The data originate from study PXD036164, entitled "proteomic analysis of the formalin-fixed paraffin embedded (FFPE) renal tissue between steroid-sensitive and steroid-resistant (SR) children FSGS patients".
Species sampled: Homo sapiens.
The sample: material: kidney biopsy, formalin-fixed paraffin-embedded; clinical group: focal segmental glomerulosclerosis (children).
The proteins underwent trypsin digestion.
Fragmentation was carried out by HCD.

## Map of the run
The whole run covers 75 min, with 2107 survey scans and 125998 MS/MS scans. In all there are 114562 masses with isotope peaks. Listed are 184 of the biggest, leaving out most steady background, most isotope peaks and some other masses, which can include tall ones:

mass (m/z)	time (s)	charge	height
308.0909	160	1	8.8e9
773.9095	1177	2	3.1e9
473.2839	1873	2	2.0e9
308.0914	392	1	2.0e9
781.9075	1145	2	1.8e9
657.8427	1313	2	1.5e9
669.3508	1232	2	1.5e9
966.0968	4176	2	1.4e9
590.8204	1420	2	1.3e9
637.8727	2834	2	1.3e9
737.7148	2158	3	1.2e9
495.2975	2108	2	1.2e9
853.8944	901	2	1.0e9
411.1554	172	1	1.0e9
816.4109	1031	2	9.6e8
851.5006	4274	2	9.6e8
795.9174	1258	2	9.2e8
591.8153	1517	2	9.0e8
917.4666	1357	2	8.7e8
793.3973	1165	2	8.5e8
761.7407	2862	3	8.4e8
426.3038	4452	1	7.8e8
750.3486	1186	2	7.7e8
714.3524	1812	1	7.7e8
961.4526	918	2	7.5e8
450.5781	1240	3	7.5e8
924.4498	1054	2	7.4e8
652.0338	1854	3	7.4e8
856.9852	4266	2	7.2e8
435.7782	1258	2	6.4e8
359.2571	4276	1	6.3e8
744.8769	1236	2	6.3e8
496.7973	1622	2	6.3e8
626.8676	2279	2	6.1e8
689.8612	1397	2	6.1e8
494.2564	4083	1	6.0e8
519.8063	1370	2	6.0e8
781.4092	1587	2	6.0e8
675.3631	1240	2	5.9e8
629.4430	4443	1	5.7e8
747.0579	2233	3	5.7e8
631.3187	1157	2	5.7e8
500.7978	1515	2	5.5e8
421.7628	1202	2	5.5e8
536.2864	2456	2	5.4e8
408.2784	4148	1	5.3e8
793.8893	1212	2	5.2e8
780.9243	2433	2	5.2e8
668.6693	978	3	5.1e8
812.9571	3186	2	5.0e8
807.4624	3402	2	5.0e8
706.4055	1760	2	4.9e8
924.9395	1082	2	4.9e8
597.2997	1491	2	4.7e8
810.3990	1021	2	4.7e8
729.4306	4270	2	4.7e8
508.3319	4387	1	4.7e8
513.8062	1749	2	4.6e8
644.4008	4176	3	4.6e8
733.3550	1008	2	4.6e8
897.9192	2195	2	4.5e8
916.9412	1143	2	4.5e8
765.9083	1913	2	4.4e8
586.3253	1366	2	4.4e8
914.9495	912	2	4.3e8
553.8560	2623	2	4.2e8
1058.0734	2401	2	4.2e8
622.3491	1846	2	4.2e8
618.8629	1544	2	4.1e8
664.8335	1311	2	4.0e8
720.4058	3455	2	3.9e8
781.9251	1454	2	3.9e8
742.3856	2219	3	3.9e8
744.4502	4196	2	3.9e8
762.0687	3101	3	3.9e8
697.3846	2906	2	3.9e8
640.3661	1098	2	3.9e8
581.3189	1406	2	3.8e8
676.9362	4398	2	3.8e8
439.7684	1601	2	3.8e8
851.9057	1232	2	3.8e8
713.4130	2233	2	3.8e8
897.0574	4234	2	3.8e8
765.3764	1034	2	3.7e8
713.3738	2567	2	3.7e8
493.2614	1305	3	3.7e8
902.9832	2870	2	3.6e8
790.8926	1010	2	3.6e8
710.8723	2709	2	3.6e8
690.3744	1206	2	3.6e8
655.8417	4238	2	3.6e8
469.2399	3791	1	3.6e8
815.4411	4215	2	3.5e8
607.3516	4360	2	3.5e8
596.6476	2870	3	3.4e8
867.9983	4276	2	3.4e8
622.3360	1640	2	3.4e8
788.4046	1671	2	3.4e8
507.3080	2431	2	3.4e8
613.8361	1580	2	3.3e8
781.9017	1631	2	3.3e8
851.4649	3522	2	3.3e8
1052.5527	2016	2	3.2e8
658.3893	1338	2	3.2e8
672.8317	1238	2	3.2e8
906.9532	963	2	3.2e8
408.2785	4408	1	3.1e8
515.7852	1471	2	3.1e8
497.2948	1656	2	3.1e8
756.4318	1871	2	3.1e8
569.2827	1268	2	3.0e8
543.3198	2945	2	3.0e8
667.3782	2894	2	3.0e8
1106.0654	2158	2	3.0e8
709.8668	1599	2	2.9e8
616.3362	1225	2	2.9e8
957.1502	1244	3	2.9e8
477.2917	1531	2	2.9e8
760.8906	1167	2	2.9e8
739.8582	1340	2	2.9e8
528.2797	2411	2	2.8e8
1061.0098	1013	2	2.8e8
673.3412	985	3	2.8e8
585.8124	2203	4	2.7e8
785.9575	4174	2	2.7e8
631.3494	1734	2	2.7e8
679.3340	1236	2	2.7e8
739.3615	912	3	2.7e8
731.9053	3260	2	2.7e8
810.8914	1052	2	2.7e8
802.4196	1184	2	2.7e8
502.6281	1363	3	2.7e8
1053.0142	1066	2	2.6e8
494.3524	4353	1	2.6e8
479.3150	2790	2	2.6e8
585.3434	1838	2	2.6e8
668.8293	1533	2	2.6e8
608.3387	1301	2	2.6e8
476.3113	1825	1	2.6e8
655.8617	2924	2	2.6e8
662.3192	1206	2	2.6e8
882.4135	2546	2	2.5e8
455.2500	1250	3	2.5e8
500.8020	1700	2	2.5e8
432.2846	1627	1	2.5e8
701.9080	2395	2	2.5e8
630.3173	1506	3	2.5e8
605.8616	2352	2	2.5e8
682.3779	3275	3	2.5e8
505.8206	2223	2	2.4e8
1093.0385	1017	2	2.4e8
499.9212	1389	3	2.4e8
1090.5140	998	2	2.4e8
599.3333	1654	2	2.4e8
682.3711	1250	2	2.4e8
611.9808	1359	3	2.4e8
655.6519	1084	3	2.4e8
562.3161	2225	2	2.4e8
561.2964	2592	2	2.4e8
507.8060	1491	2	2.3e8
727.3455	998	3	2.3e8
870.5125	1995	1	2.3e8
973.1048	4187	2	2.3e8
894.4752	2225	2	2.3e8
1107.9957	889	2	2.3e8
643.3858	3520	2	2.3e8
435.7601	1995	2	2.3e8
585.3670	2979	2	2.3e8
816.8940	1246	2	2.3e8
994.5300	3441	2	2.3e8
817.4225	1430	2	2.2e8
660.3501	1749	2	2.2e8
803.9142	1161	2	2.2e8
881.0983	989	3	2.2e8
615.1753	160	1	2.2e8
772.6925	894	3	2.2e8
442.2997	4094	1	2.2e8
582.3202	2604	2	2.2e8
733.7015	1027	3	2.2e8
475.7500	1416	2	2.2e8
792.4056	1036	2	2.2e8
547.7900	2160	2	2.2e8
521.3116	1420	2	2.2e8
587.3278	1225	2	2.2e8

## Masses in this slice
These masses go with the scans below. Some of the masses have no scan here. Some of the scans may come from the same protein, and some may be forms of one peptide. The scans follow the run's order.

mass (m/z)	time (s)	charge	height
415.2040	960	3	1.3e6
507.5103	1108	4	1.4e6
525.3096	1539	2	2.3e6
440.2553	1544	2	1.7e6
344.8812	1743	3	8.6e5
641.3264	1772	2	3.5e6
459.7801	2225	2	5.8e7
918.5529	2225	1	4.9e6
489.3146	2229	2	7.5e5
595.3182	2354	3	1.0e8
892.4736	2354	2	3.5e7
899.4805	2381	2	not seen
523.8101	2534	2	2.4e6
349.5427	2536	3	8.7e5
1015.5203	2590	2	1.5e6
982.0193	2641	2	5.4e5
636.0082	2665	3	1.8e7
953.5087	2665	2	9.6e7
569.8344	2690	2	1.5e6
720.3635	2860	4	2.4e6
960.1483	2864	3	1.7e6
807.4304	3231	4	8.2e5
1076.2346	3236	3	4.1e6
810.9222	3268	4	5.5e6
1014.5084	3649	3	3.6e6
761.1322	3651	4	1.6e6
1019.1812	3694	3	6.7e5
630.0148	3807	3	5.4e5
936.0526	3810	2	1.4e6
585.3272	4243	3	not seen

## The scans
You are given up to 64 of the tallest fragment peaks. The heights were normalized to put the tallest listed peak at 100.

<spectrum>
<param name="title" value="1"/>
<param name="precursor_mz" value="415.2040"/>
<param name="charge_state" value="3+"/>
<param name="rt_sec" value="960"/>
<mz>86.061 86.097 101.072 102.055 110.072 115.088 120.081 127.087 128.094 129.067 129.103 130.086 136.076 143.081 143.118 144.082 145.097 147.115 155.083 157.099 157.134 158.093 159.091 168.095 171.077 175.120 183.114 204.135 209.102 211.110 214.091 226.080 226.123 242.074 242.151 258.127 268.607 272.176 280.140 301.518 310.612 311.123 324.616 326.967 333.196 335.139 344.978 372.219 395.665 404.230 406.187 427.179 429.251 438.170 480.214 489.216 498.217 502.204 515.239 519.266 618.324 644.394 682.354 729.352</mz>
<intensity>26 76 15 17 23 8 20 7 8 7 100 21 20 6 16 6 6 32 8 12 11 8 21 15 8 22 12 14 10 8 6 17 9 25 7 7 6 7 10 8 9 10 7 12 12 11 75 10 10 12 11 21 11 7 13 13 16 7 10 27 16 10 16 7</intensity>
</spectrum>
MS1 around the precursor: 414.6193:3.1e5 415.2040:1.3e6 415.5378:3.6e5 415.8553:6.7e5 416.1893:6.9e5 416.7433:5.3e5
Fragment assignments:
  147.115 y(1) +K
  333.196 y(2) +W
  404.230 y(3) +A
  519.266 y(4) +D
  618.324 y(5) +V
  209.102 b(2) +AH
  280.140 b(3) +A
  427.179 b(4) +M[Oxidation]
  214.091 b(4)++
  498.217 b(5) +A
  129.103 y(1)-H2O
  130.086 y(1)-NH3
  729.352 y(6)-NH3
  480.214 b(5)-H2O
  101.072 Imm-Q
  110.072 Imm-H
  159.091 Imm-W
Candidate sequences:
1) AHAM[Oxidation]AQVDAWK	confident
Protein: Acyl-coenzyme A thioesterase 1 (ACOT1, Q86TX2) (or a close relative)

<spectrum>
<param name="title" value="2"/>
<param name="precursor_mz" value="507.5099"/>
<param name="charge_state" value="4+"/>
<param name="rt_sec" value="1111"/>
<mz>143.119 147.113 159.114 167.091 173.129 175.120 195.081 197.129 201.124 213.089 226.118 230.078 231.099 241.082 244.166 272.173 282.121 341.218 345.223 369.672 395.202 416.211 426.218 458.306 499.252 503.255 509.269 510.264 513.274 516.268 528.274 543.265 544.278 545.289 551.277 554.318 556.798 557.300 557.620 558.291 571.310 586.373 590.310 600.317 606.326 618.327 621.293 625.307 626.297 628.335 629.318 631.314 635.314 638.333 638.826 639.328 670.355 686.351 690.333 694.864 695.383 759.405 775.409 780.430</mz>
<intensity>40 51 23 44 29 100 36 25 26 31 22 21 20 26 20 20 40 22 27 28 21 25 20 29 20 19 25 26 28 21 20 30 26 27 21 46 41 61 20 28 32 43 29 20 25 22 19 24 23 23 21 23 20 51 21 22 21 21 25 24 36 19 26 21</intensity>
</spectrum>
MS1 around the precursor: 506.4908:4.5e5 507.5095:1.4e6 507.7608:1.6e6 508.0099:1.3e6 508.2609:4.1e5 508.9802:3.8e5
Fragment assignments:
  175.120 y(1) +R
  345.223 y(3) +GL
  458.306 y(4) +I
  586.373 y(5) +Q
  513.274 y(10)++
  556.798 y(11)++ +S
  638.333 y(12)++ +Y
  694.864 y(13)++ +L
  509.269 y(14)+++ +H
  528.274 y(15)+++ +G
  590.310 y(17)+++ +VS
  629.318 y(12)-H2O++
  686.351 y(13)-NH3++
  241.082 b(2)-H2O
  231.099 a(2)
  503.255 prec-NH3++++
  282.121 internal SGH
  395.202 internal SGHL
Candidate sequences:
1) EEVSGHLYSGSTGHQIGLR	confident
Protein: Protein FAM234A (FAM234A, Q9H0X4)

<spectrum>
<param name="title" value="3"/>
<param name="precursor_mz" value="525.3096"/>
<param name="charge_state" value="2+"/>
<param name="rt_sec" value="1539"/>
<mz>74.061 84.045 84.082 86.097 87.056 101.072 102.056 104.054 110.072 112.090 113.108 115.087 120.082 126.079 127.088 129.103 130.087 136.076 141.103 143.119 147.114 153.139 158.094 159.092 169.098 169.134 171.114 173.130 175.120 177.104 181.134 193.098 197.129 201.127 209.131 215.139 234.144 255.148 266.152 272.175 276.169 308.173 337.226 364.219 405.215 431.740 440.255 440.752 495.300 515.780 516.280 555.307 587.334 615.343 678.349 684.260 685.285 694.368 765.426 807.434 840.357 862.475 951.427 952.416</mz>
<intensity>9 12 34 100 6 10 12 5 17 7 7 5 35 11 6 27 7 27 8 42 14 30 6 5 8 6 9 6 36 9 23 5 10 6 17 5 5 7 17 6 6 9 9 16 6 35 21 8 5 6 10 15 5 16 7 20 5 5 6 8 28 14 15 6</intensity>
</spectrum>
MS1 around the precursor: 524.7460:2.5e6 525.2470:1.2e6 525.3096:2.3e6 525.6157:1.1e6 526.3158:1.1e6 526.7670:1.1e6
Fragment assignments:
  175.120 y(1) +R
  272.175 y(2) +P
  555.307 y(4) +PW
  440.255 y(7)++ +PAR
  171.114 b(2) +GL
  495.300 b(5) +PAR
  158.094 y(1)-NH3
  255.148 y(2)-NH3
  765.426 y(6)-NH3
  862.475 y(7)-NH3
  431.740 y(7)-NH3++
  143.119 a(2)
  86.097 Imm-L/I
  159.092 Imm-W
Candidate sequences:
1) GLPARPWPR	probable
Protein: Mitochondrial amidoxime reducing component 2 (MTARC2, Q969Z3)

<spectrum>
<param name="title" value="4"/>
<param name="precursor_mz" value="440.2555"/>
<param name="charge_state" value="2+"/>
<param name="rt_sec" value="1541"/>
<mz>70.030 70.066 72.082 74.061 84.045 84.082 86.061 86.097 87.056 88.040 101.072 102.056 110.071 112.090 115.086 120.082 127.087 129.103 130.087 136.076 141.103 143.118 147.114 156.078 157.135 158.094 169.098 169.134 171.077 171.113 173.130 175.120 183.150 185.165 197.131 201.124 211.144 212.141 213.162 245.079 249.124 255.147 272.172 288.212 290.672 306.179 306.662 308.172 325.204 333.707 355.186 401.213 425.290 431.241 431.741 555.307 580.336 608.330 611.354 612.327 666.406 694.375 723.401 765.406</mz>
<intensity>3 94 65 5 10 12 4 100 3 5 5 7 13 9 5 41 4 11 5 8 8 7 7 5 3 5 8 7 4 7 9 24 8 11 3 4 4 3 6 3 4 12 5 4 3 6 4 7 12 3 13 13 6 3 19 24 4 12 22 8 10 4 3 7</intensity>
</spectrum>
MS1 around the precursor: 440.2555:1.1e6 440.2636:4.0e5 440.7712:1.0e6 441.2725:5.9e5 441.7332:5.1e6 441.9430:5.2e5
Relative to scan 3, the neutral mass is about 170.11 Da lighter. Recurring here: scan 3's y(1), y(2) and y(4).
Fragment assignments:
  175.120 y(1) +R
  272.172 y(2) +P
  555.307 y(4) +PW
  169.098 b(2) +PA
  325.204 b(3) +R
  608.330 b(5) +PW
  158.094 y(1)-NH3
  255.147 y(2)-NH3
  694.375 y(5)-NH3
  308.172 b(3)-NH3
  141.103 a(2)
  580.336 a(5)
  431.741 prec-NH3++
  70.066 Imm-P
Candidate sequences:
1) PARPWPR	probable
Protein: Mitochondrial amidoxime reducing component 2 (MTARC2, Q969Z3)

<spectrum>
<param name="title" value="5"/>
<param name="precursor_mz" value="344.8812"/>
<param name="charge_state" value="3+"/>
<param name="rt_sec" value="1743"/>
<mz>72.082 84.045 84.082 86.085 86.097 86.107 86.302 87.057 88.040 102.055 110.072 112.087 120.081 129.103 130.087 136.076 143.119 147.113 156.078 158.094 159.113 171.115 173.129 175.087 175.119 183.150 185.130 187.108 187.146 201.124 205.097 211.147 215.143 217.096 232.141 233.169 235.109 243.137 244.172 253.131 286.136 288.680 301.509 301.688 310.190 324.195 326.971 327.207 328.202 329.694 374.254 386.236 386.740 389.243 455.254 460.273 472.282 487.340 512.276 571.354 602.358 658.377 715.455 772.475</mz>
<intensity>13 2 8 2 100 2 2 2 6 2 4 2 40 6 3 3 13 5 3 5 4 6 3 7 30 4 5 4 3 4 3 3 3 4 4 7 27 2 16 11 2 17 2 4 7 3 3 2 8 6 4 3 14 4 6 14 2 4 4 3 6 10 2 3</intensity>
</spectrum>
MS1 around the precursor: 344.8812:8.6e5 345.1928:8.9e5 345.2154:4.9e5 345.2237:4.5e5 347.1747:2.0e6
Fragment assignments:
  175.119 y(1) +R
  232.141 y(2) +G
  374.254 y(3) +K[Methyl]
  487.340 y(4) +I
  244.172 y(4)++
  602.358 y(5) +D
  301.688 y(5)++
  715.455 y(6) +L
  772.475 y(7) +G
  386.740 y(7)++
  460.273 y(8)++ +F
  158.094 y(1)-NH3
  233.169 a(2)
  143.119 internal GL-CO
  171.115 internal GL
  205.097 internal FG
  86.097 Imm-L/I
  88.040 Imm-D
  112.087 Imm-R-NH3
  120.081 Imm-F
Candidate sequences:
1) IFGLDIK[Methyl]GR	probable
Protein: Mitochondrial amidoxime reducing component 2 (MTARC2, Q969Z3)

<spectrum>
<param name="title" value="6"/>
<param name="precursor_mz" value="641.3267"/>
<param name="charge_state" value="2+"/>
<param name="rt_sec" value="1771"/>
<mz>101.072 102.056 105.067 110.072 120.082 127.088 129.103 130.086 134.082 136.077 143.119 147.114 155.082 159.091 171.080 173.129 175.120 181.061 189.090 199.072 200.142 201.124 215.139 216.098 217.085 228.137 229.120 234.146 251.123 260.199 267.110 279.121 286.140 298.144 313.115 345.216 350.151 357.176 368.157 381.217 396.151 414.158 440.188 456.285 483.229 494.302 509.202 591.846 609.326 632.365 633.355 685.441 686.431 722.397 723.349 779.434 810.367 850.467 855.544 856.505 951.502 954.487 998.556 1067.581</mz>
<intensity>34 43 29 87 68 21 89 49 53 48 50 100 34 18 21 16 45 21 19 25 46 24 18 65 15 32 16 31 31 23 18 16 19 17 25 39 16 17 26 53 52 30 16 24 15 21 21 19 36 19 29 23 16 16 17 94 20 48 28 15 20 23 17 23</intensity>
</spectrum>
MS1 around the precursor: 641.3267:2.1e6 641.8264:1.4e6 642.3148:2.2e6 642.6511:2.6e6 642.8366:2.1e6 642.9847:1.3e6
Fragment assignments:
  147.114 y(1) +K
  234.146 y(2) +S
  381.217 y(3) +F
  494.302 y(4) +I
  609.326 y(5) +D
  722.397 y(6) +I
  779.434 y(7) +G
  850.467 y(8) +A
  951.502 y(9) +T
  217.085 b(2) +ES
  129.103 y(1)-H2O
  130.086 y(1)-NH3
  199.072 b(2)-H2O
  313.115 b(3)-H2O
  414.158 b(4)-H2O
  102.056 a(1)
  189.090 a(2)
  286.140 internal GID
  120.082 Imm-F
Candidate sequences:
1) ESNTAGIDIFSK	confident
Protein: Chloride intracellular channel protein 5 (CLIC5, Q9NZA1)

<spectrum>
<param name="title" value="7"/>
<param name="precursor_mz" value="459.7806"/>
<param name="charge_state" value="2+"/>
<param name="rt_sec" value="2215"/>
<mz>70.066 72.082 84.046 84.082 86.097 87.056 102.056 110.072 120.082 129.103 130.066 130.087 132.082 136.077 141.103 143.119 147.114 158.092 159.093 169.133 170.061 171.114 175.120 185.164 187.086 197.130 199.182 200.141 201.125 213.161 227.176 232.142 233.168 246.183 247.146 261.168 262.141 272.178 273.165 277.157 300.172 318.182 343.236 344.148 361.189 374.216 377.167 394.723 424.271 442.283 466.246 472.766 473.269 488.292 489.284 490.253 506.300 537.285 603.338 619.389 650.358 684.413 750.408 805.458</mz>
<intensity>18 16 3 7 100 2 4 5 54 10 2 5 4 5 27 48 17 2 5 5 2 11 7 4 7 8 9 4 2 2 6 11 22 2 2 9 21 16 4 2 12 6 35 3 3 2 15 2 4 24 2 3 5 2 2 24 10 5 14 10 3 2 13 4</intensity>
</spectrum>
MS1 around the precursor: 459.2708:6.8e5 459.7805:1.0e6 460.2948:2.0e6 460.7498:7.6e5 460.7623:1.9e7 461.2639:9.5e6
Fragment assignments:
  147.114 y(1) +K
  246.183 y(2) +V
  343.236 y(3) +P
  506.300 y(4) +Y
  619.389 y(5) +I
  805.458 y(6) +W
  300.172 b(2) +LW
  129.103 y(1)-H2O
  130.087 y(1)-NH3
  488.292 y(4)-H2O
  394.723 y(6)-NH3++
  272.178 a(2)
  70.066 Imm-P
  72.082 Imm-V
  84.082 Imm-K-NH3
  86.097 Imm-L/I
  136.077 Imm-Y
  159.093 Imm-W
Candidate sequences:
1) LWIYPVK	confident
Protein: Mitochondrial amidoxime reducing component 2 (MTARC2, Q969Z3) (or a close relative)
Looks chimeric with: GLFIIDDK, 2+, precursor 460.76. Ions: b(2) 171.114, y(2) 262.141, b(3) 318.182, y(3) 377.167, y(4) 490.253, y(5) 603.338, y(6) 750.408

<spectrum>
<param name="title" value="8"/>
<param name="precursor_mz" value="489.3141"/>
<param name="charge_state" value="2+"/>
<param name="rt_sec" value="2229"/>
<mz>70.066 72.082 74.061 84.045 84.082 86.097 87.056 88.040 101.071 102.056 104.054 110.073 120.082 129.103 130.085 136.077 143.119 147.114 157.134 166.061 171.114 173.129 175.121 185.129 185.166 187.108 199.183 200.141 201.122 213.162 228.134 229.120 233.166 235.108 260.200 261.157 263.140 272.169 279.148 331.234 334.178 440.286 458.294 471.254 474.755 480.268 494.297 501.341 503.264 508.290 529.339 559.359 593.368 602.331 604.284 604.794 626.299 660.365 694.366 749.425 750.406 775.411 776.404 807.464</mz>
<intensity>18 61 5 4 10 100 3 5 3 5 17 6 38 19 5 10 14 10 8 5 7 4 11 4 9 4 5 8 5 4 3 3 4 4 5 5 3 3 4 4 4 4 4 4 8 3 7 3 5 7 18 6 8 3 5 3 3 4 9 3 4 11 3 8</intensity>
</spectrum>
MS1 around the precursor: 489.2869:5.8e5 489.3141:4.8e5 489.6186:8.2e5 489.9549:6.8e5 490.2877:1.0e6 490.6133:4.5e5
Fragment assignments: no ion series assigned
Candidate sequences: no peptide assigned

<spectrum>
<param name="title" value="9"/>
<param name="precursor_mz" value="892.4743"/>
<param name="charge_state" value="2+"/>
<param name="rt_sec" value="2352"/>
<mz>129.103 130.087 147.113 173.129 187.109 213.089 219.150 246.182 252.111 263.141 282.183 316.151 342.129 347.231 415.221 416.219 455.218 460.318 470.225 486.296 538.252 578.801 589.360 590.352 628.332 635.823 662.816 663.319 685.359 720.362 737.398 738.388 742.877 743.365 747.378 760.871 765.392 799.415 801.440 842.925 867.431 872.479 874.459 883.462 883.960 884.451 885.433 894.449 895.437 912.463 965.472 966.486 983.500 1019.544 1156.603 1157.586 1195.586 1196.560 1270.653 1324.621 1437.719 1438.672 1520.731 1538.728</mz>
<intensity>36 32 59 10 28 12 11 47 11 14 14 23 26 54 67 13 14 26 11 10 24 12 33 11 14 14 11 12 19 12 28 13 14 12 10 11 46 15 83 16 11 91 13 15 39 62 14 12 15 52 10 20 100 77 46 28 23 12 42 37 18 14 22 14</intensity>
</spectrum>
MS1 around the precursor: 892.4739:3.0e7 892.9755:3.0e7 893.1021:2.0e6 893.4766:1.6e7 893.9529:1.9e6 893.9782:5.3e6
Fragment assignments:
  147.113 y(1) +K
  246.182 y(2) +V
  347.231 y(3) +T
  460.318 y(4) +L
  589.360 y(5) +E
  801.440 y(7) +PD
  872.479 y(8) +A
  1019.544 y(9) +F
  1156.603 y(10) +H
  578.801 y(10)++
  1270.653 y(11) +N
  635.823 y(11)++
  685.359 y(12)++ +V
  742.877 y(13)++ +D
  799.415 y(14)++ +L
  842.925 y(15)++ +S
  187.109 b(2) +VS
  415.221 b(4) +LD
  628.332 b(6) +VN
  765.392 b(7) +H
  912.463 b(8) +F
  983.500 b(9) +A
  1195.586 b(11) +PD
  1324.621 b(12) +E
  662.816 b(12)++
  1437.719 b(13) +L
  129.103 y(1)-H2O
  130.087 y(1)-NH3
  282.183 b(3)-H2O
  747.378 b(7)-H2O
  894.449 b(8)-H2O
  895.437 b(8)-NH3
  966.486 b(9)-NH3
  1520.731 b(14)-H2O
  760.871 b(14)-H2O++
  737.398 a(7)
  883.462 prec-H2O++
  883.960 prec-NH3++
  213.089 internal PD
  252.111 internal NH
  316.151 internal SLD
  342.129 internal PDE
  455.218 internal PDEL
  663.319 b(12)++ isotope
Candidate sequences:
1) VSLDVNHFAPDELTVK	confident
Protein: Heat shock protein beta-1 (HSPB1, P04792)

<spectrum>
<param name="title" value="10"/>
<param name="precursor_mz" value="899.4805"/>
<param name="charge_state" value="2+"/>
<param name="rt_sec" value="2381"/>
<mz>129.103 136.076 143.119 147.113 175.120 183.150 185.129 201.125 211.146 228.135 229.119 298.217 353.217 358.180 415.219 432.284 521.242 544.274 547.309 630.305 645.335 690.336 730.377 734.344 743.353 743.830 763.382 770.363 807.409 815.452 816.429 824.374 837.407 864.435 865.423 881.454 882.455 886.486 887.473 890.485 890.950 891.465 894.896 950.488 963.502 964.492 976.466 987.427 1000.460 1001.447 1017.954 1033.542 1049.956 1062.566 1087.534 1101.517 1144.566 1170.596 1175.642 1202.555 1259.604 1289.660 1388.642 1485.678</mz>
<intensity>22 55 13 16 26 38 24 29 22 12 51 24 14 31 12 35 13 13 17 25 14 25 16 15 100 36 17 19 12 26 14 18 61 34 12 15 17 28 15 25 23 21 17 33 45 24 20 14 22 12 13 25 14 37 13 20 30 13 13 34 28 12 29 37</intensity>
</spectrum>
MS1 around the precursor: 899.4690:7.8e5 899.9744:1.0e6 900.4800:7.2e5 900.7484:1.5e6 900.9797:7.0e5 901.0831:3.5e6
Fragment assignments:
  147.113 y(1) +K
  815.452 y(7)
  886.486 y(8) +A
  1033.542 y(9) +F
  1170.596 y(10) +H
  415.219 b(4)
  129.103 y(1)-H2O
  890.950 prec-NH3++
Candidate sequences:
1) VSLDVNHFAPDE[Methyl]LTVK	unlikely
2) VSLDVNHFAPD[Methyl]ELTVK	unlikely
Protein: Heat shock protein beta-1 (HSPB1, P04792), if the peptide is right

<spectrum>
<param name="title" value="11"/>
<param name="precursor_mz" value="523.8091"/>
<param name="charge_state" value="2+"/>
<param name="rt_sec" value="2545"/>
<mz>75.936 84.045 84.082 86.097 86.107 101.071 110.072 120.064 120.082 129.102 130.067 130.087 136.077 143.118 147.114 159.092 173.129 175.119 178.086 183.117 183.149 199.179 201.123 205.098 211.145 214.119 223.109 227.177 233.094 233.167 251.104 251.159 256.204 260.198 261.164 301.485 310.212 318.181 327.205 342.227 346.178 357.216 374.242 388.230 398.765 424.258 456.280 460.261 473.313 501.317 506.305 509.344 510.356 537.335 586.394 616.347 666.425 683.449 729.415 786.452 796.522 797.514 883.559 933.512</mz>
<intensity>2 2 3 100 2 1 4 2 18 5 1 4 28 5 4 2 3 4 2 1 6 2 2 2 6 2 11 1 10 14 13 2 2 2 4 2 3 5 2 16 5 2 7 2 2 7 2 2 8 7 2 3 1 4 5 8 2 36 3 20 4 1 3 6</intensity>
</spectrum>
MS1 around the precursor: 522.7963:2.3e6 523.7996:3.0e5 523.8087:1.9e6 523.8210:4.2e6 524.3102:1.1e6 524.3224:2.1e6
Against scan 5, the neutral mass is about 13.98 Da heavier. Recurring here: scan 5's y(1). Moved by the same mass, divided by the ion's charge: scan 5's y(3) to 388.230, y(4) to 501.317, y(4)++ to 251.159, y(5) to 616.347, y(7) to 786.452.
Fragment assignments:
  175.119 y(1) +R
  388.230 y(3) +K[Formyl]G
  501.317 y(4) +I
  251.159 y(4)++
  616.347 y(5) +D
  729.415 y(6) +L
  786.452 y(7) +G
  933.512 y(8) +F
  261.164 b(2) +IF
  318.181 b(3) +G
  233.167 a(2)
  205.098 internal FG
  214.119 internal K[Formyl]G
  327.205 internal IK[Formyl]G
  86.097 Imm-L/I
  120.082 Imm-F
Candidate sequences:
1) IFGLDIK[Formyl]GR	probable
Protein: Mitochondrial amidoxime reducing component 2 (MTARC2, Q969Z3)

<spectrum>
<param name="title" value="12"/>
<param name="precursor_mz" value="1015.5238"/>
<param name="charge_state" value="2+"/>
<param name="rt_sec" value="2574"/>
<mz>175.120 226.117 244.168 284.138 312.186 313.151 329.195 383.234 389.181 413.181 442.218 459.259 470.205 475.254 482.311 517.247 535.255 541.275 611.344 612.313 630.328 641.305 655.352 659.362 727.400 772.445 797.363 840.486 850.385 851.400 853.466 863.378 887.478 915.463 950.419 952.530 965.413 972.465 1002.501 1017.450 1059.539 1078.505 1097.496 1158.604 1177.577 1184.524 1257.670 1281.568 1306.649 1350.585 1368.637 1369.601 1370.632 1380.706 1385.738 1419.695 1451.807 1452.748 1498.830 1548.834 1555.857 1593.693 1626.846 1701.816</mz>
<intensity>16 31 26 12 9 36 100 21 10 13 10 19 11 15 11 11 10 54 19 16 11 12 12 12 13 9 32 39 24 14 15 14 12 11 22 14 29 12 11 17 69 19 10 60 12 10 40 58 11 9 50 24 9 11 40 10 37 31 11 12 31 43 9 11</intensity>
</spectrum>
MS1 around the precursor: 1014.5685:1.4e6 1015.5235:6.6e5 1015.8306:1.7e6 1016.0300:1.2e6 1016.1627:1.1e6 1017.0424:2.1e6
Fragment assignments:
  175.120 y(1) +R
  329.195 y(3) +PG
  541.275 y(5) +PD
  850.385 y(8) +GHD
  965.413 y(9) +D
  1078.505 y(10) +L
  1177.577 y(11) +V
  1419.695 y(13) +LE
  312.186 b(3) +TPL
  383.234 b(4) +A
  611.344 b(6) +VE
  853.466 b(8) +LE
  952.530 b(9) +V
  1701.816 b(16)
  851.400 y(16)-NH3++
Candidate sequences:
1) TPLAVELEVLDGHDPDPGR	confident
Protein: Acyl-coenzyme A thioesterase 1 (ACOT1, Q86TX2) (or a close relative)

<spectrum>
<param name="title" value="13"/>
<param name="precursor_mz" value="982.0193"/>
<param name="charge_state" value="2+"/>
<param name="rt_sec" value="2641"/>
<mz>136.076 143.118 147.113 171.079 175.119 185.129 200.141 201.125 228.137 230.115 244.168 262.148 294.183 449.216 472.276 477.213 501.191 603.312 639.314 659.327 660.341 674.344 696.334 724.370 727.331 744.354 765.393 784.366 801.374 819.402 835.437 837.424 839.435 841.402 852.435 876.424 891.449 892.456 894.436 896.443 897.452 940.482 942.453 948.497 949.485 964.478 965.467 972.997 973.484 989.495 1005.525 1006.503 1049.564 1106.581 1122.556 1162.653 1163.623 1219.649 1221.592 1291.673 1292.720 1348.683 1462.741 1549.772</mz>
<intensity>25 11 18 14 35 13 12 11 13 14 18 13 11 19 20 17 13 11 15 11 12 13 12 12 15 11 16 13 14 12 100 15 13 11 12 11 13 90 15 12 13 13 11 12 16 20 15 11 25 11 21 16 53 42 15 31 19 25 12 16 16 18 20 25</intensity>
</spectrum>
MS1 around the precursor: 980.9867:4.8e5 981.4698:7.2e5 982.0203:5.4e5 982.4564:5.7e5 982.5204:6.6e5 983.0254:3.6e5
Fragment assignments:
  175.119 y(1) +R
  262.148 y(2) +S
  696.334 y(5) +TFE[Carbamidomethyl]
  892.456 y(7) +PV
  1005.525 y(8) +I
  1106.581 y(9) +T
  1219.649 y(10) +I
  1462.741 y(12) +NE
  1549.772 y(13) +S
  839.435 y(14)++ +Q
  185.129 b(2) +LA
  744.354 b(7)
  727.331 b(7)-NH3
  940.482 b(9)-H2O
  972.997 prec-H2O++
  973.484 prec-NH3++
Candidate sequences:
1) LATQSNEITIPVTFE[Carbamidomethyl]SR	likely
Protein: Heat shock protein beta-1 (HSPB1, P04792), if the peptide is right

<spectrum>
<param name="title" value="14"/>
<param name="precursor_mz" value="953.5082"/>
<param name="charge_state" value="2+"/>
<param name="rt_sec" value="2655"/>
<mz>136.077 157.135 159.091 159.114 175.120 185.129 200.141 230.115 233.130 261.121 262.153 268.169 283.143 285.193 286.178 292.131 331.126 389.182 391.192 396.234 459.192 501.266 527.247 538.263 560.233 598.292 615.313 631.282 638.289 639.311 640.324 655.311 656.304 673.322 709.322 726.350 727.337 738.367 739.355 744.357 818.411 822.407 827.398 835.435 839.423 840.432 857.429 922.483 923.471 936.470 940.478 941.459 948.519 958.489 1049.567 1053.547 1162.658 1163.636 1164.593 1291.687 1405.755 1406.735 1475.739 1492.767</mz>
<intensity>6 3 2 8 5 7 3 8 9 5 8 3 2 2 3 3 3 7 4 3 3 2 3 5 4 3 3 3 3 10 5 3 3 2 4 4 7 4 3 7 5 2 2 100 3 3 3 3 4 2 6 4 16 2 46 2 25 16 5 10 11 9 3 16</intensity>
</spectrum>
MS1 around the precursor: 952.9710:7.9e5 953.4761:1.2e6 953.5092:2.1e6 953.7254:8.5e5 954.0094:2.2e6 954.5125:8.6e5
Fragment assignments:
  175.120 y(1) +R
  262.153 y(2) +S
  391.192 y(3) +E
  538.263 y(4) +F
  639.311 y(5) +T
  835.435 y(7) +PV
  948.519 y(8) +I
  1049.567 y(9) +T
  1162.658 y(10) +I
  1291.687 y(11) +E
  1405.755 y(12) +N
  1492.767 y(13) +S
  185.129 b(2) +LA
  286.178 b(3) +T
  501.266 b(5) +QS
  615.313 b(6) +N
  744.357 b(7) +E
  857.429 b(8) +I
  958.489 b(9) +T
  818.411 y(7)-NH3
  1475.739 y(13)-NH3
  268.169 b(3)-H2O
  598.292 b(6)-NH3
  726.350 b(7)-H2O
  727.337 b(7)-NH3
  839.423 b(8)-H2O
  940.478 b(9)-H2O
  941.459 b(9)-NH3
  1053.547 b(10)-H2O
  157.135 a(2)
  230.115 internal TQ
  331.126 internal SNE
  840.432 b(8)-H2O isotope
Candidate sequences:
1) LATQSNEITIPVTFESR	confident
Protein: Heat shock protein beta-1 (HSPB1, P04792)

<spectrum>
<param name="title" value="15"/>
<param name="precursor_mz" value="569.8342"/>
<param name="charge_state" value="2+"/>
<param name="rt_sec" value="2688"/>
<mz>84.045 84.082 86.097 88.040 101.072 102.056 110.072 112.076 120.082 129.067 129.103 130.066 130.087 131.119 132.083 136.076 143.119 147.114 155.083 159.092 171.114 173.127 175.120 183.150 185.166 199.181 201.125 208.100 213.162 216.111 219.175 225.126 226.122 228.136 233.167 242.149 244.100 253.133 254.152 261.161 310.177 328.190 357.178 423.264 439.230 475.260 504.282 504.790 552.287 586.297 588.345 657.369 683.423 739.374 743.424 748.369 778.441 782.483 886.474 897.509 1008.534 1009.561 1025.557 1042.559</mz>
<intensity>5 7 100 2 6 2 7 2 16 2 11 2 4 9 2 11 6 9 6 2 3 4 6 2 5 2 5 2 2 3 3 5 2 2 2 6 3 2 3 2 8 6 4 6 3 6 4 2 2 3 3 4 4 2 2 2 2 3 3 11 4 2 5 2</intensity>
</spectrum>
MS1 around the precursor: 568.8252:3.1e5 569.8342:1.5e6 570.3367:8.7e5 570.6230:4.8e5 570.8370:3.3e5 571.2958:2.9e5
Fragment assignments:
  147.114 y(1) +K
  310.177 y(2) +Y
  423.264 y(3) +L
  683.423 y(5) +LF
  782.483 y(6) +V
  897.509 y(7) +D
  1025.557 y(8) +Q
  242.149 b(2) +IQ
  357.178 b(3) +D
  129.103 y(1)-H2O
  130.087 y(1)-NH3
  1008.534 y(8)-NH3
  504.282 y(8)-H2O++
  225.126 b(2)-NH3
  185.166 internal VL-CO
  213.162 internal VL
  233.167 internal LF-CO
  261.161 internal LF
  328.190 internal DVL
  84.045 Imm-Q-NH3
  84.082 Imm-K-NH3
  86.097 Imm-L/I
  88.040 Imm-D
  101.072 Imm-Q
  120.082 Imm-F
  136.076 Imm-Y
Candidate sequences:
1) IQDVLFLYK	confident
Protein: Protein FAM234A (FAM234A, Q9H0X4)

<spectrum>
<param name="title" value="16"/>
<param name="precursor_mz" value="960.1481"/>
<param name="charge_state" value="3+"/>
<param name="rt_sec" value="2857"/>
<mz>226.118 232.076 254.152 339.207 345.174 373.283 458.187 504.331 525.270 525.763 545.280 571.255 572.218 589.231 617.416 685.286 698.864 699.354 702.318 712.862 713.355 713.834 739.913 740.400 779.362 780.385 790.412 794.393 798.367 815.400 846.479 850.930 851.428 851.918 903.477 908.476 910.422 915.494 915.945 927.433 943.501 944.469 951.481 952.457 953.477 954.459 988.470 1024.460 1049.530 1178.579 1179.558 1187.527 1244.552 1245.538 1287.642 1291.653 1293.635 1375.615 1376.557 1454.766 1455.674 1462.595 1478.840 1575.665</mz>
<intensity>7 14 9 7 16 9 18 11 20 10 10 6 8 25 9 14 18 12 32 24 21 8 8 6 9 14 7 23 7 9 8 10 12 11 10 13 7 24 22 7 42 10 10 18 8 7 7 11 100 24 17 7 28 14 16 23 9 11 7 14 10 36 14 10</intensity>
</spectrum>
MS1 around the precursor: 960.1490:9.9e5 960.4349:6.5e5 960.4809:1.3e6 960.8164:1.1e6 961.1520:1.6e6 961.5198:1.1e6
Fragment assignments:
  545.280 y(4)
  952.457 y(7) +PYF
  1049.530 y(8) +P
  525.270 y(8)++
  1178.579 y(9) +E
  1291.653 y(10) +I
  988.470 y(16)++
  740.400 b(6)
  903.477 b(7) +Y
  1287.642 b(11)
  712.862 b(12)++ +H
  794.393 b(13)++ +Y
  850.930 b(14)++ +I
  954.459 prec-NH3+++
  851.428 b(14)++ isotope
Candidate sequences:
1) KPQIIC[Carbamidomethyl]YPETGHYIEPPYFPLC[Carbamidomethyl]R	probable
Protein: Acyl-coenzyme A thioesterase 1 (ACOT1, Q86TX2) (or a close relative)

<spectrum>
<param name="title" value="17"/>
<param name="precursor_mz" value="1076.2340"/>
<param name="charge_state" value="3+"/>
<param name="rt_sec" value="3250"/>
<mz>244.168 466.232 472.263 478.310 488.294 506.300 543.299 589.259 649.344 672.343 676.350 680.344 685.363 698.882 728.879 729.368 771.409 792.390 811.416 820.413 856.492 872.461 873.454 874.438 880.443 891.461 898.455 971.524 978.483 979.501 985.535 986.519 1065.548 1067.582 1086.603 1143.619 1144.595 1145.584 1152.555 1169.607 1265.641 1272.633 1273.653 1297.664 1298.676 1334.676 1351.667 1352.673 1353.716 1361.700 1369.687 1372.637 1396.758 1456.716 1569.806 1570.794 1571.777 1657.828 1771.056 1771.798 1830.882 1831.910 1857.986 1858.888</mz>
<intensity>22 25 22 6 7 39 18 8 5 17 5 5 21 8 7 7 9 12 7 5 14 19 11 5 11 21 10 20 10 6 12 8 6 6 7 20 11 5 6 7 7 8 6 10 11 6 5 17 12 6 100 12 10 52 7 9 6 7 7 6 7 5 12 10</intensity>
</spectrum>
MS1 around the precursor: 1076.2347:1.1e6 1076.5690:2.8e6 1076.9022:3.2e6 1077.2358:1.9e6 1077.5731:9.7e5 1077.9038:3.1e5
Fragment assignments:
  244.168 y(2) +PK
  472.263 y(4) +PM
  543.299 y(5) +A
  672.343 y(6) +E
  771.409 y(7) +V
  872.461 y(8) +T
  985.535 y(9) +L
  1086.603 y(10) +T
  1143.619 y(11) +G
  1272.633 y(12) +E
  1369.687 y(13) +P
  685.363 y(13)++
  1456.716 y(14) +S
  728.879 y(14)++
  1569.806 y(15) +L
  1830.882 y(18) +SSS
  506.300 b(4)
  856.492 b(8)
  971.524 b(9) +D
  1169.607 b(11) +PT
  1297.664 b(12) +Q
  649.344 b(12)++
  1396.758 b(13) +V
  698.882 b(13)++
  1570.794 b(15) +SS
  1657.828 b(16) +S
  1857.986 b(18) +LS
  1351.667 y(13)-H2O
  1352.673 y(13)-NH3
  676.350 y(13)-H2O++
  488.294 b(4)-H2O
  820.413 b(16)-H2O++
  466.232 internal PPGVD
  1298.676 b(12) isotope
Candidate sequences:
1) KYTLPPGVDPTQVSSSLSPEGTLTVEAPMPK	confident
Protein: Heat shock protein beta-1 (HSPB1, P04792)

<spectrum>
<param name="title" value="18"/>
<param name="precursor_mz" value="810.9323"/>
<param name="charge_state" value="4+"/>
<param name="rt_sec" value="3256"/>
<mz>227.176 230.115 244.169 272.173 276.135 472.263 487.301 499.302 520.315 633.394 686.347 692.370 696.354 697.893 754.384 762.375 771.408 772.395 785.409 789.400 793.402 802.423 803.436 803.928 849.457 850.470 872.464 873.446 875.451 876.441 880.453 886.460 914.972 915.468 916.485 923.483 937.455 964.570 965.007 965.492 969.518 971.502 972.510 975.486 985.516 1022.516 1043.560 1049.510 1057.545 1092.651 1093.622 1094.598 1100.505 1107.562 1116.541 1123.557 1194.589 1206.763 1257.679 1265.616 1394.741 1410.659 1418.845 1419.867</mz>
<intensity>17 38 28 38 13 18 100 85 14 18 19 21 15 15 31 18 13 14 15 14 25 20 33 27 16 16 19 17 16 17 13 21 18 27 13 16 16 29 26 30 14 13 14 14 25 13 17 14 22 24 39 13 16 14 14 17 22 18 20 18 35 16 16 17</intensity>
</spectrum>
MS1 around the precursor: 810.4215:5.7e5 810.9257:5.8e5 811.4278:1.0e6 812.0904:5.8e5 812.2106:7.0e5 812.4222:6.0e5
Fragment assignments:
  244.169 y(2) +PK
  472.263 y(4) +PM
  771.408 y(7) +VEA
  872.464 y(8) +T
  785.409 y(15)++
  965.492 y(19)++
  520.315 b(4)
  985.516 b(9)
  754.384 y(7)-NH3
Candidate sequences:
1) K[Methyl]YTLPPGVDPTQVSSSLSPEGTLTVEAPMPK	unlikely
2) KYTLPPGVDPTQVSSSLSPEGTLTVE[Methyl]APMPK	unlikely
Protein: Heat shock protein beta-1 (HSPB1, P04792), if the peptide is right

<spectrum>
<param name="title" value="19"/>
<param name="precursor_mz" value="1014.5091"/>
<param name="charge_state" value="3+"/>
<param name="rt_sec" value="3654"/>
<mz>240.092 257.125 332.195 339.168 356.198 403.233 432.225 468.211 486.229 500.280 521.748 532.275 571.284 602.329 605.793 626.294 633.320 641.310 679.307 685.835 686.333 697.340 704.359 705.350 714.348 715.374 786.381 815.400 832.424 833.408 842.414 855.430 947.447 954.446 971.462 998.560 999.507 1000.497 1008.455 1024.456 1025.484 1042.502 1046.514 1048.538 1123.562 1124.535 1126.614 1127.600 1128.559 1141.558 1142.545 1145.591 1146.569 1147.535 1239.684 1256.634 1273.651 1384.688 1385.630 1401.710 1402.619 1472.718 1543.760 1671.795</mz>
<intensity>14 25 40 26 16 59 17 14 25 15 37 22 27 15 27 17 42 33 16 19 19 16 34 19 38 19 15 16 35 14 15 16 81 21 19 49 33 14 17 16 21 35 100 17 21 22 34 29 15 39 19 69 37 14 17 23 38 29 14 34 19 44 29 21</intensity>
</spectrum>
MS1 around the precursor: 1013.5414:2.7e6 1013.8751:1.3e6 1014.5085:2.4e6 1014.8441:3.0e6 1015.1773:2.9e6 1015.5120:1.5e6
Fragment assignments:
  332.195 y(3) +GQK
  403.233 y(4) +A
  532.275 y(5) +E
  633.320 y(6) +T
  704.359 y(7) +A
  832.424 y(8) +Q
  947.447 y(9) +D
  1046.514 y(10) +V
  1145.591 y(11) +V
  1273.651 y(12) +Q
  1401.710 y(13) +Q
  1472.718 y(14) +A
  1543.760 y(15) +A
  1000.497 y(21)++
  257.125 b(2) +QQ
  356.198 b(3) +V
  714.348 b(7)
  842.414 b(8) +Q
  971.462 b(9) +E
  1042.502 b(10) +A
  1141.558 b(11) +V
  815.400 y(8)-NH3
  1128.559 y(11)-NH3
  1256.634 y(12)-NH3
  1384.688 y(13)-NH3
  339.168 b(3)-NH3
  468.211 b(4)-NH3
  626.294 b(6)-NH3
  1024.456 b(10)-H2O
  1123.562 b(11)-H2O
  1124.535 b(11)-NH3
Candidate sequences:
1) QQVEGTAQEAVSAAGAAAQQVVDQATEAGQK	confident
Protein: Adipogenesis regulatory factor (ADIRF, Q15847)

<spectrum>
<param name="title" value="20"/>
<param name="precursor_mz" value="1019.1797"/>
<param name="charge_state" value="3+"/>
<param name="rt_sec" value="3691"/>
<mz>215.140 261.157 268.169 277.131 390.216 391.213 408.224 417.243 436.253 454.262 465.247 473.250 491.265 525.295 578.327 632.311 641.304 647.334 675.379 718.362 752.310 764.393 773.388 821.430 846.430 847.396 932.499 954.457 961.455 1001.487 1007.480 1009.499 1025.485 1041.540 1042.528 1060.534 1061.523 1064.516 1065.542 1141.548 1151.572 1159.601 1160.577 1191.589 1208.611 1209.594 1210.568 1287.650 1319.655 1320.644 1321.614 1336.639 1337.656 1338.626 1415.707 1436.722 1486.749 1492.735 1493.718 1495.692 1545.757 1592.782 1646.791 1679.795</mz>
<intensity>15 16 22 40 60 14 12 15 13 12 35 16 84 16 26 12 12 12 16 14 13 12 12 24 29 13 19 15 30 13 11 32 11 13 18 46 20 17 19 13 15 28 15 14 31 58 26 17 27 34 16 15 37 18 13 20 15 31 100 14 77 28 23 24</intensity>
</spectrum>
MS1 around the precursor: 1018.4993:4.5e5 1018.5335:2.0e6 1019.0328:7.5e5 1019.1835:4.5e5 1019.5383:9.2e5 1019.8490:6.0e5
Fragment assignments:
  417.243 y(4)
  647.334 y(6) +TE
  846.430 y(8) +QA
  961.455 y(9) +D
  1060.534 y(10) +V
  1159.601 y(11) +V
  1287.650 y(12) +Q
  1415.707 y(13) +Q
  1486.749 y(14) +A
  1141.548 b(11)
  1210.568 b(12)-H2O
Candidate sequences:
1) QQVEGTAQEAVSAAGAAAQQVVDQATEAGQK[Methyl]	unlikely
Protein: Adipogenesis regulatory factor (ADIRF, Q15847), if the peptide is right

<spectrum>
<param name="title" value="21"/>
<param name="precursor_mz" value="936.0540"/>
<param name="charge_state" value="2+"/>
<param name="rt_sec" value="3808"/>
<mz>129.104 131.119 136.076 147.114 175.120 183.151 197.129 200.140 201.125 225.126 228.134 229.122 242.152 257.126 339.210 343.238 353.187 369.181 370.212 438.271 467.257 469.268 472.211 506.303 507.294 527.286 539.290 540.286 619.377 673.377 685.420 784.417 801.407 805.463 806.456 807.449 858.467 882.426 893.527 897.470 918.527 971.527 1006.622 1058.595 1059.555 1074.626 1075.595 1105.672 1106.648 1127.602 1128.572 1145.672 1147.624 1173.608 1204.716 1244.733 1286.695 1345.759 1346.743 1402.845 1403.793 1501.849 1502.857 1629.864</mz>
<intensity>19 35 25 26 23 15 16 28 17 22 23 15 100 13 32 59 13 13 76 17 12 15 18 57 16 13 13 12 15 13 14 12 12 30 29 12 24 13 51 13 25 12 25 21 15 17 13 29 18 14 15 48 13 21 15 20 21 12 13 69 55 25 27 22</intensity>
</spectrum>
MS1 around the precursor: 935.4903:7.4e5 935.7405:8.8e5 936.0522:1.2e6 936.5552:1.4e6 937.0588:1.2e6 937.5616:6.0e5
Against scan 7, the neutral mass is about 952.55 Da heavier. The peaks in common include scan 7's y(1), y(3), y(4), y(5) and y(6).
Fragment assignments:
  147.114 y(1) +K
  343.238 y(3) +PV
  506.303 y(4) +Y
  619.377 y(5) +I
  805.463 y(6) +W
  918.527 y(7) +L
  1074.626 y(8) +K[Formyl]
  1145.672 y(9) +A
  1244.733 y(10) +V
  1501.849 y(13) +VGT
  242.152 b(2) +LQ
  370.212 b(3) +Q
  469.268 b(4) +V
  129.104 y(1)-H2O
  806.456 y(14)-H2O++
  225.126 b(2)-NH3
  353.187 b(3)-NH3
  136.076 Imm-Y
  1502.857 y(13) isotope
Candidate sequences:
1) LQQVGTVAK[Formyl]LWIYPVK	probable
Protein: Mitochondrial amidoxime reducing component 2 (MTARC2, Q969Z3)

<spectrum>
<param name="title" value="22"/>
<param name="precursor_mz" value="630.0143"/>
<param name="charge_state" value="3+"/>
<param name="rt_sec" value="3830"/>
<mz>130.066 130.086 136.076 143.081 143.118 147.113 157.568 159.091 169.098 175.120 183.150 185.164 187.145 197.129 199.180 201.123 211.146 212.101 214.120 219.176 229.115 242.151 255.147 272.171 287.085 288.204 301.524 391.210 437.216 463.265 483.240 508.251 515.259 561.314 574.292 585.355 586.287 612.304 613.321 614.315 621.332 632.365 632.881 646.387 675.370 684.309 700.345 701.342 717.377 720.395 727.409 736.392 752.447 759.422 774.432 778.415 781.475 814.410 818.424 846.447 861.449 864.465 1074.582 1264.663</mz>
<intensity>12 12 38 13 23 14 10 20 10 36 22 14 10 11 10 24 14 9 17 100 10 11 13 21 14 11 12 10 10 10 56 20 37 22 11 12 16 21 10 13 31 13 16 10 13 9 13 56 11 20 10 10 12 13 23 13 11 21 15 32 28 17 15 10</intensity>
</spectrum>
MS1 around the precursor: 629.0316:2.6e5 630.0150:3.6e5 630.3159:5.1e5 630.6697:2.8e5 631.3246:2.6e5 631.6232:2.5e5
Fragment assignments:
  175.120 y(1) +R
  272.171 y(2) +P
  515.259 y(5) +GGE
  701.342 y(6) +W
  814.410 y(7) +I
  437.216 b(4)
  508.251 b(5) +A
  621.332 b(6) +L
  720.395 b(7) +V
  864.465 b(9) +GS
  1074.582 b(11) +PI
  255.147 y(2)-NH3
  684.309 y(6)-NH3
  759.422 b(8)-H2O
  846.447 b(9)-H2O
  159.091 Imm-W
Candidate sequences:
1) [Formyl]-ASLHALVGSPIIWGGEPR	likely
2) AS[Formyl]LHALVGSPIIWGGEPR	unlikely
Protein: Acyl-coenzyme A thioesterase 1 (ACOT1, Q86TX2) (or a close relative), if the peptide is right

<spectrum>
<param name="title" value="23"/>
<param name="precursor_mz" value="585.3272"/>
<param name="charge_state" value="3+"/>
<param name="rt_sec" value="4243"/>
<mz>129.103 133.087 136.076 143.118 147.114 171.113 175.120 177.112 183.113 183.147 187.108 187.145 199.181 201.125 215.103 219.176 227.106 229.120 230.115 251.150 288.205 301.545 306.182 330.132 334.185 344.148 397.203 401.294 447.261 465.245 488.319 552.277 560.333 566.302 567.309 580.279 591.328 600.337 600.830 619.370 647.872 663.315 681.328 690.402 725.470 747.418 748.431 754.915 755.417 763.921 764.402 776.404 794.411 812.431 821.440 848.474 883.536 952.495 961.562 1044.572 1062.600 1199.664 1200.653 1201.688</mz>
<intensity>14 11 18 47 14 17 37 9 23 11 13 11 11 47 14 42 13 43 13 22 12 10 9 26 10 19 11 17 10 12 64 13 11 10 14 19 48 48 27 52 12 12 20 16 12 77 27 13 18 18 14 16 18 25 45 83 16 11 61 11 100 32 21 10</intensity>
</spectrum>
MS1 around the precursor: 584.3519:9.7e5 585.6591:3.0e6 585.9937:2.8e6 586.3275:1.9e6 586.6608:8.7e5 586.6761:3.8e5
Fragment assignments: no ion series assigned
Candidate sequences: no reliable match

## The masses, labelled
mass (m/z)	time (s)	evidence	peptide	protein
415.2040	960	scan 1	AHAM[Oxidation]AQVDAWK	ACOT1 (or a close relative)
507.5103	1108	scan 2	EEVSGHLYSGSTGHQIGLR	FAM234A
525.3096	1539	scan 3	GLPARPWPR	MTARC2
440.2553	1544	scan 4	PARPWPR	MTARC2
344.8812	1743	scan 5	IFGLDIK[Methyl]GR	MTARC2
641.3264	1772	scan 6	ESNTAGIDIFSK	CLIC5
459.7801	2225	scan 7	LWIYPVK	MTARC2 (or a close relative)
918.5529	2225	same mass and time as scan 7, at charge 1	LWIYPVK	MTARC2 (or a close relative)
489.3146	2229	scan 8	unknown	-
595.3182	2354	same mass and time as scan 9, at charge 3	VSLDVNHFAPDELTVK	HSPB1
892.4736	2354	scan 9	VSLDVNHFAPDELTVK	HSPB1
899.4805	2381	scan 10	VSLDVNHFAPDE[Methyl]LTVK (only a guess)	HSPB1, if the peptide is right
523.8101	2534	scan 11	IFGLDIK[Formyl]GR	MTARC2
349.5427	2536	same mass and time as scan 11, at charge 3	IFGLDIK[Formyl]GR	MTARC2
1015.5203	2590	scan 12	TPLAVELEVLDGHDPDPGR	ACOT1 (or a close relative)
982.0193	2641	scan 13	LATQSNEITIPVTFE[Carbamidomethyl]SR (uncertain)	HSPB1, if the peptide is right
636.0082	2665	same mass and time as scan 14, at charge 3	LATQSNEITIPVTFESR	HSPB1
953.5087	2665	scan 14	LATQSNEITIPVTFESR	HSPB1
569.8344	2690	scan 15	IQDVLFLYK	FAM234A
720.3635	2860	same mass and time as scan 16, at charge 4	KPQIIC[Carbamidomethyl]YPETGHYIEPPYFPLC[Carbamidomethyl]R	ACOT1 (or a close relative)
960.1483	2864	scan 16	KPQIIC[Carbamidomethyl]YPETGHYIEPPYFPLC[Carbamidomethyl]R	ACOT1 (or a close relative)
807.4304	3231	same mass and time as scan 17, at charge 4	KYTLPPGVDPTQVSSSLSPEGTLTVEAPMPK	HSPB1
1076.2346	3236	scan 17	KYTLPPGVDPTQVSSSLSPEGTLTVEAPMPK	HSPB1
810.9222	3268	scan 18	K[Methyl]YTLPPGVDPTQVSSSLSPEGTLTVEAPMPK (only a guess)	HSPB1, if the peptide is right
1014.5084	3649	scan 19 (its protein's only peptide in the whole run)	QQVEGTAQEAVSAAGAAAQQVVDQATEAGQK	ADIRF (rests on one peptide)
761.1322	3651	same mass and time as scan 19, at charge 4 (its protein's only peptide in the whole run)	QQVEGTAQEAVSAAGAAAQQVVDQATEAGQK	ADIRF (rests on one peptide)
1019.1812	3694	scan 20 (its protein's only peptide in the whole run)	QQVEGTAQEAVSAAGAAAQQVVDQATEAGQK[Methyl] (only a guess)	ADIRF, if the peptide is right (rests on one peptide)
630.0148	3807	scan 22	[Formyl]-ASLHALVGSPIIWGGEPR (uncertain)	ACOT1 (or a close relative), if the peptide is right
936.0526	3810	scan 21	LQQVGTVAK[Formyl]LWIYPVK	MTARC2
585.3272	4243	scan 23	unknown	-

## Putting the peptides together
- Scans 1, 12 and 16: 3 peptides of Acyl-coenzyme A thioesterase 1 (ACOT1, Q86TX2). These scans cover residues 100-118, 349-371 and 390-400 of its 421 residues. Each could also come from a close relative. Scan 22 may belong here too.
- Scans 2 and 15: 2 peptides of Protein FAM234A (FAM234A, Q9H0X4). These scans cover residues 105-113 and 235-253 of its 552 residues.
- Scans 3, 4, 5, 7, 11 and 21: 5 peptides of Mitochondrial amidoxime reducing component 2 (MTARC2, Q969Z3). These scans cover residues 13-21, 51-66 and 150-158 of its 335 residues. 1 of the peptides could also come from a close relative.
- Scans 9, 14 and 17: 3 peptides of Heat shock protein beta-1 (HSPB1, P04792). These scans cover residues 97-112 and 141-188 of its 205 residues. Scans 10, 13 and 18 may belong here too.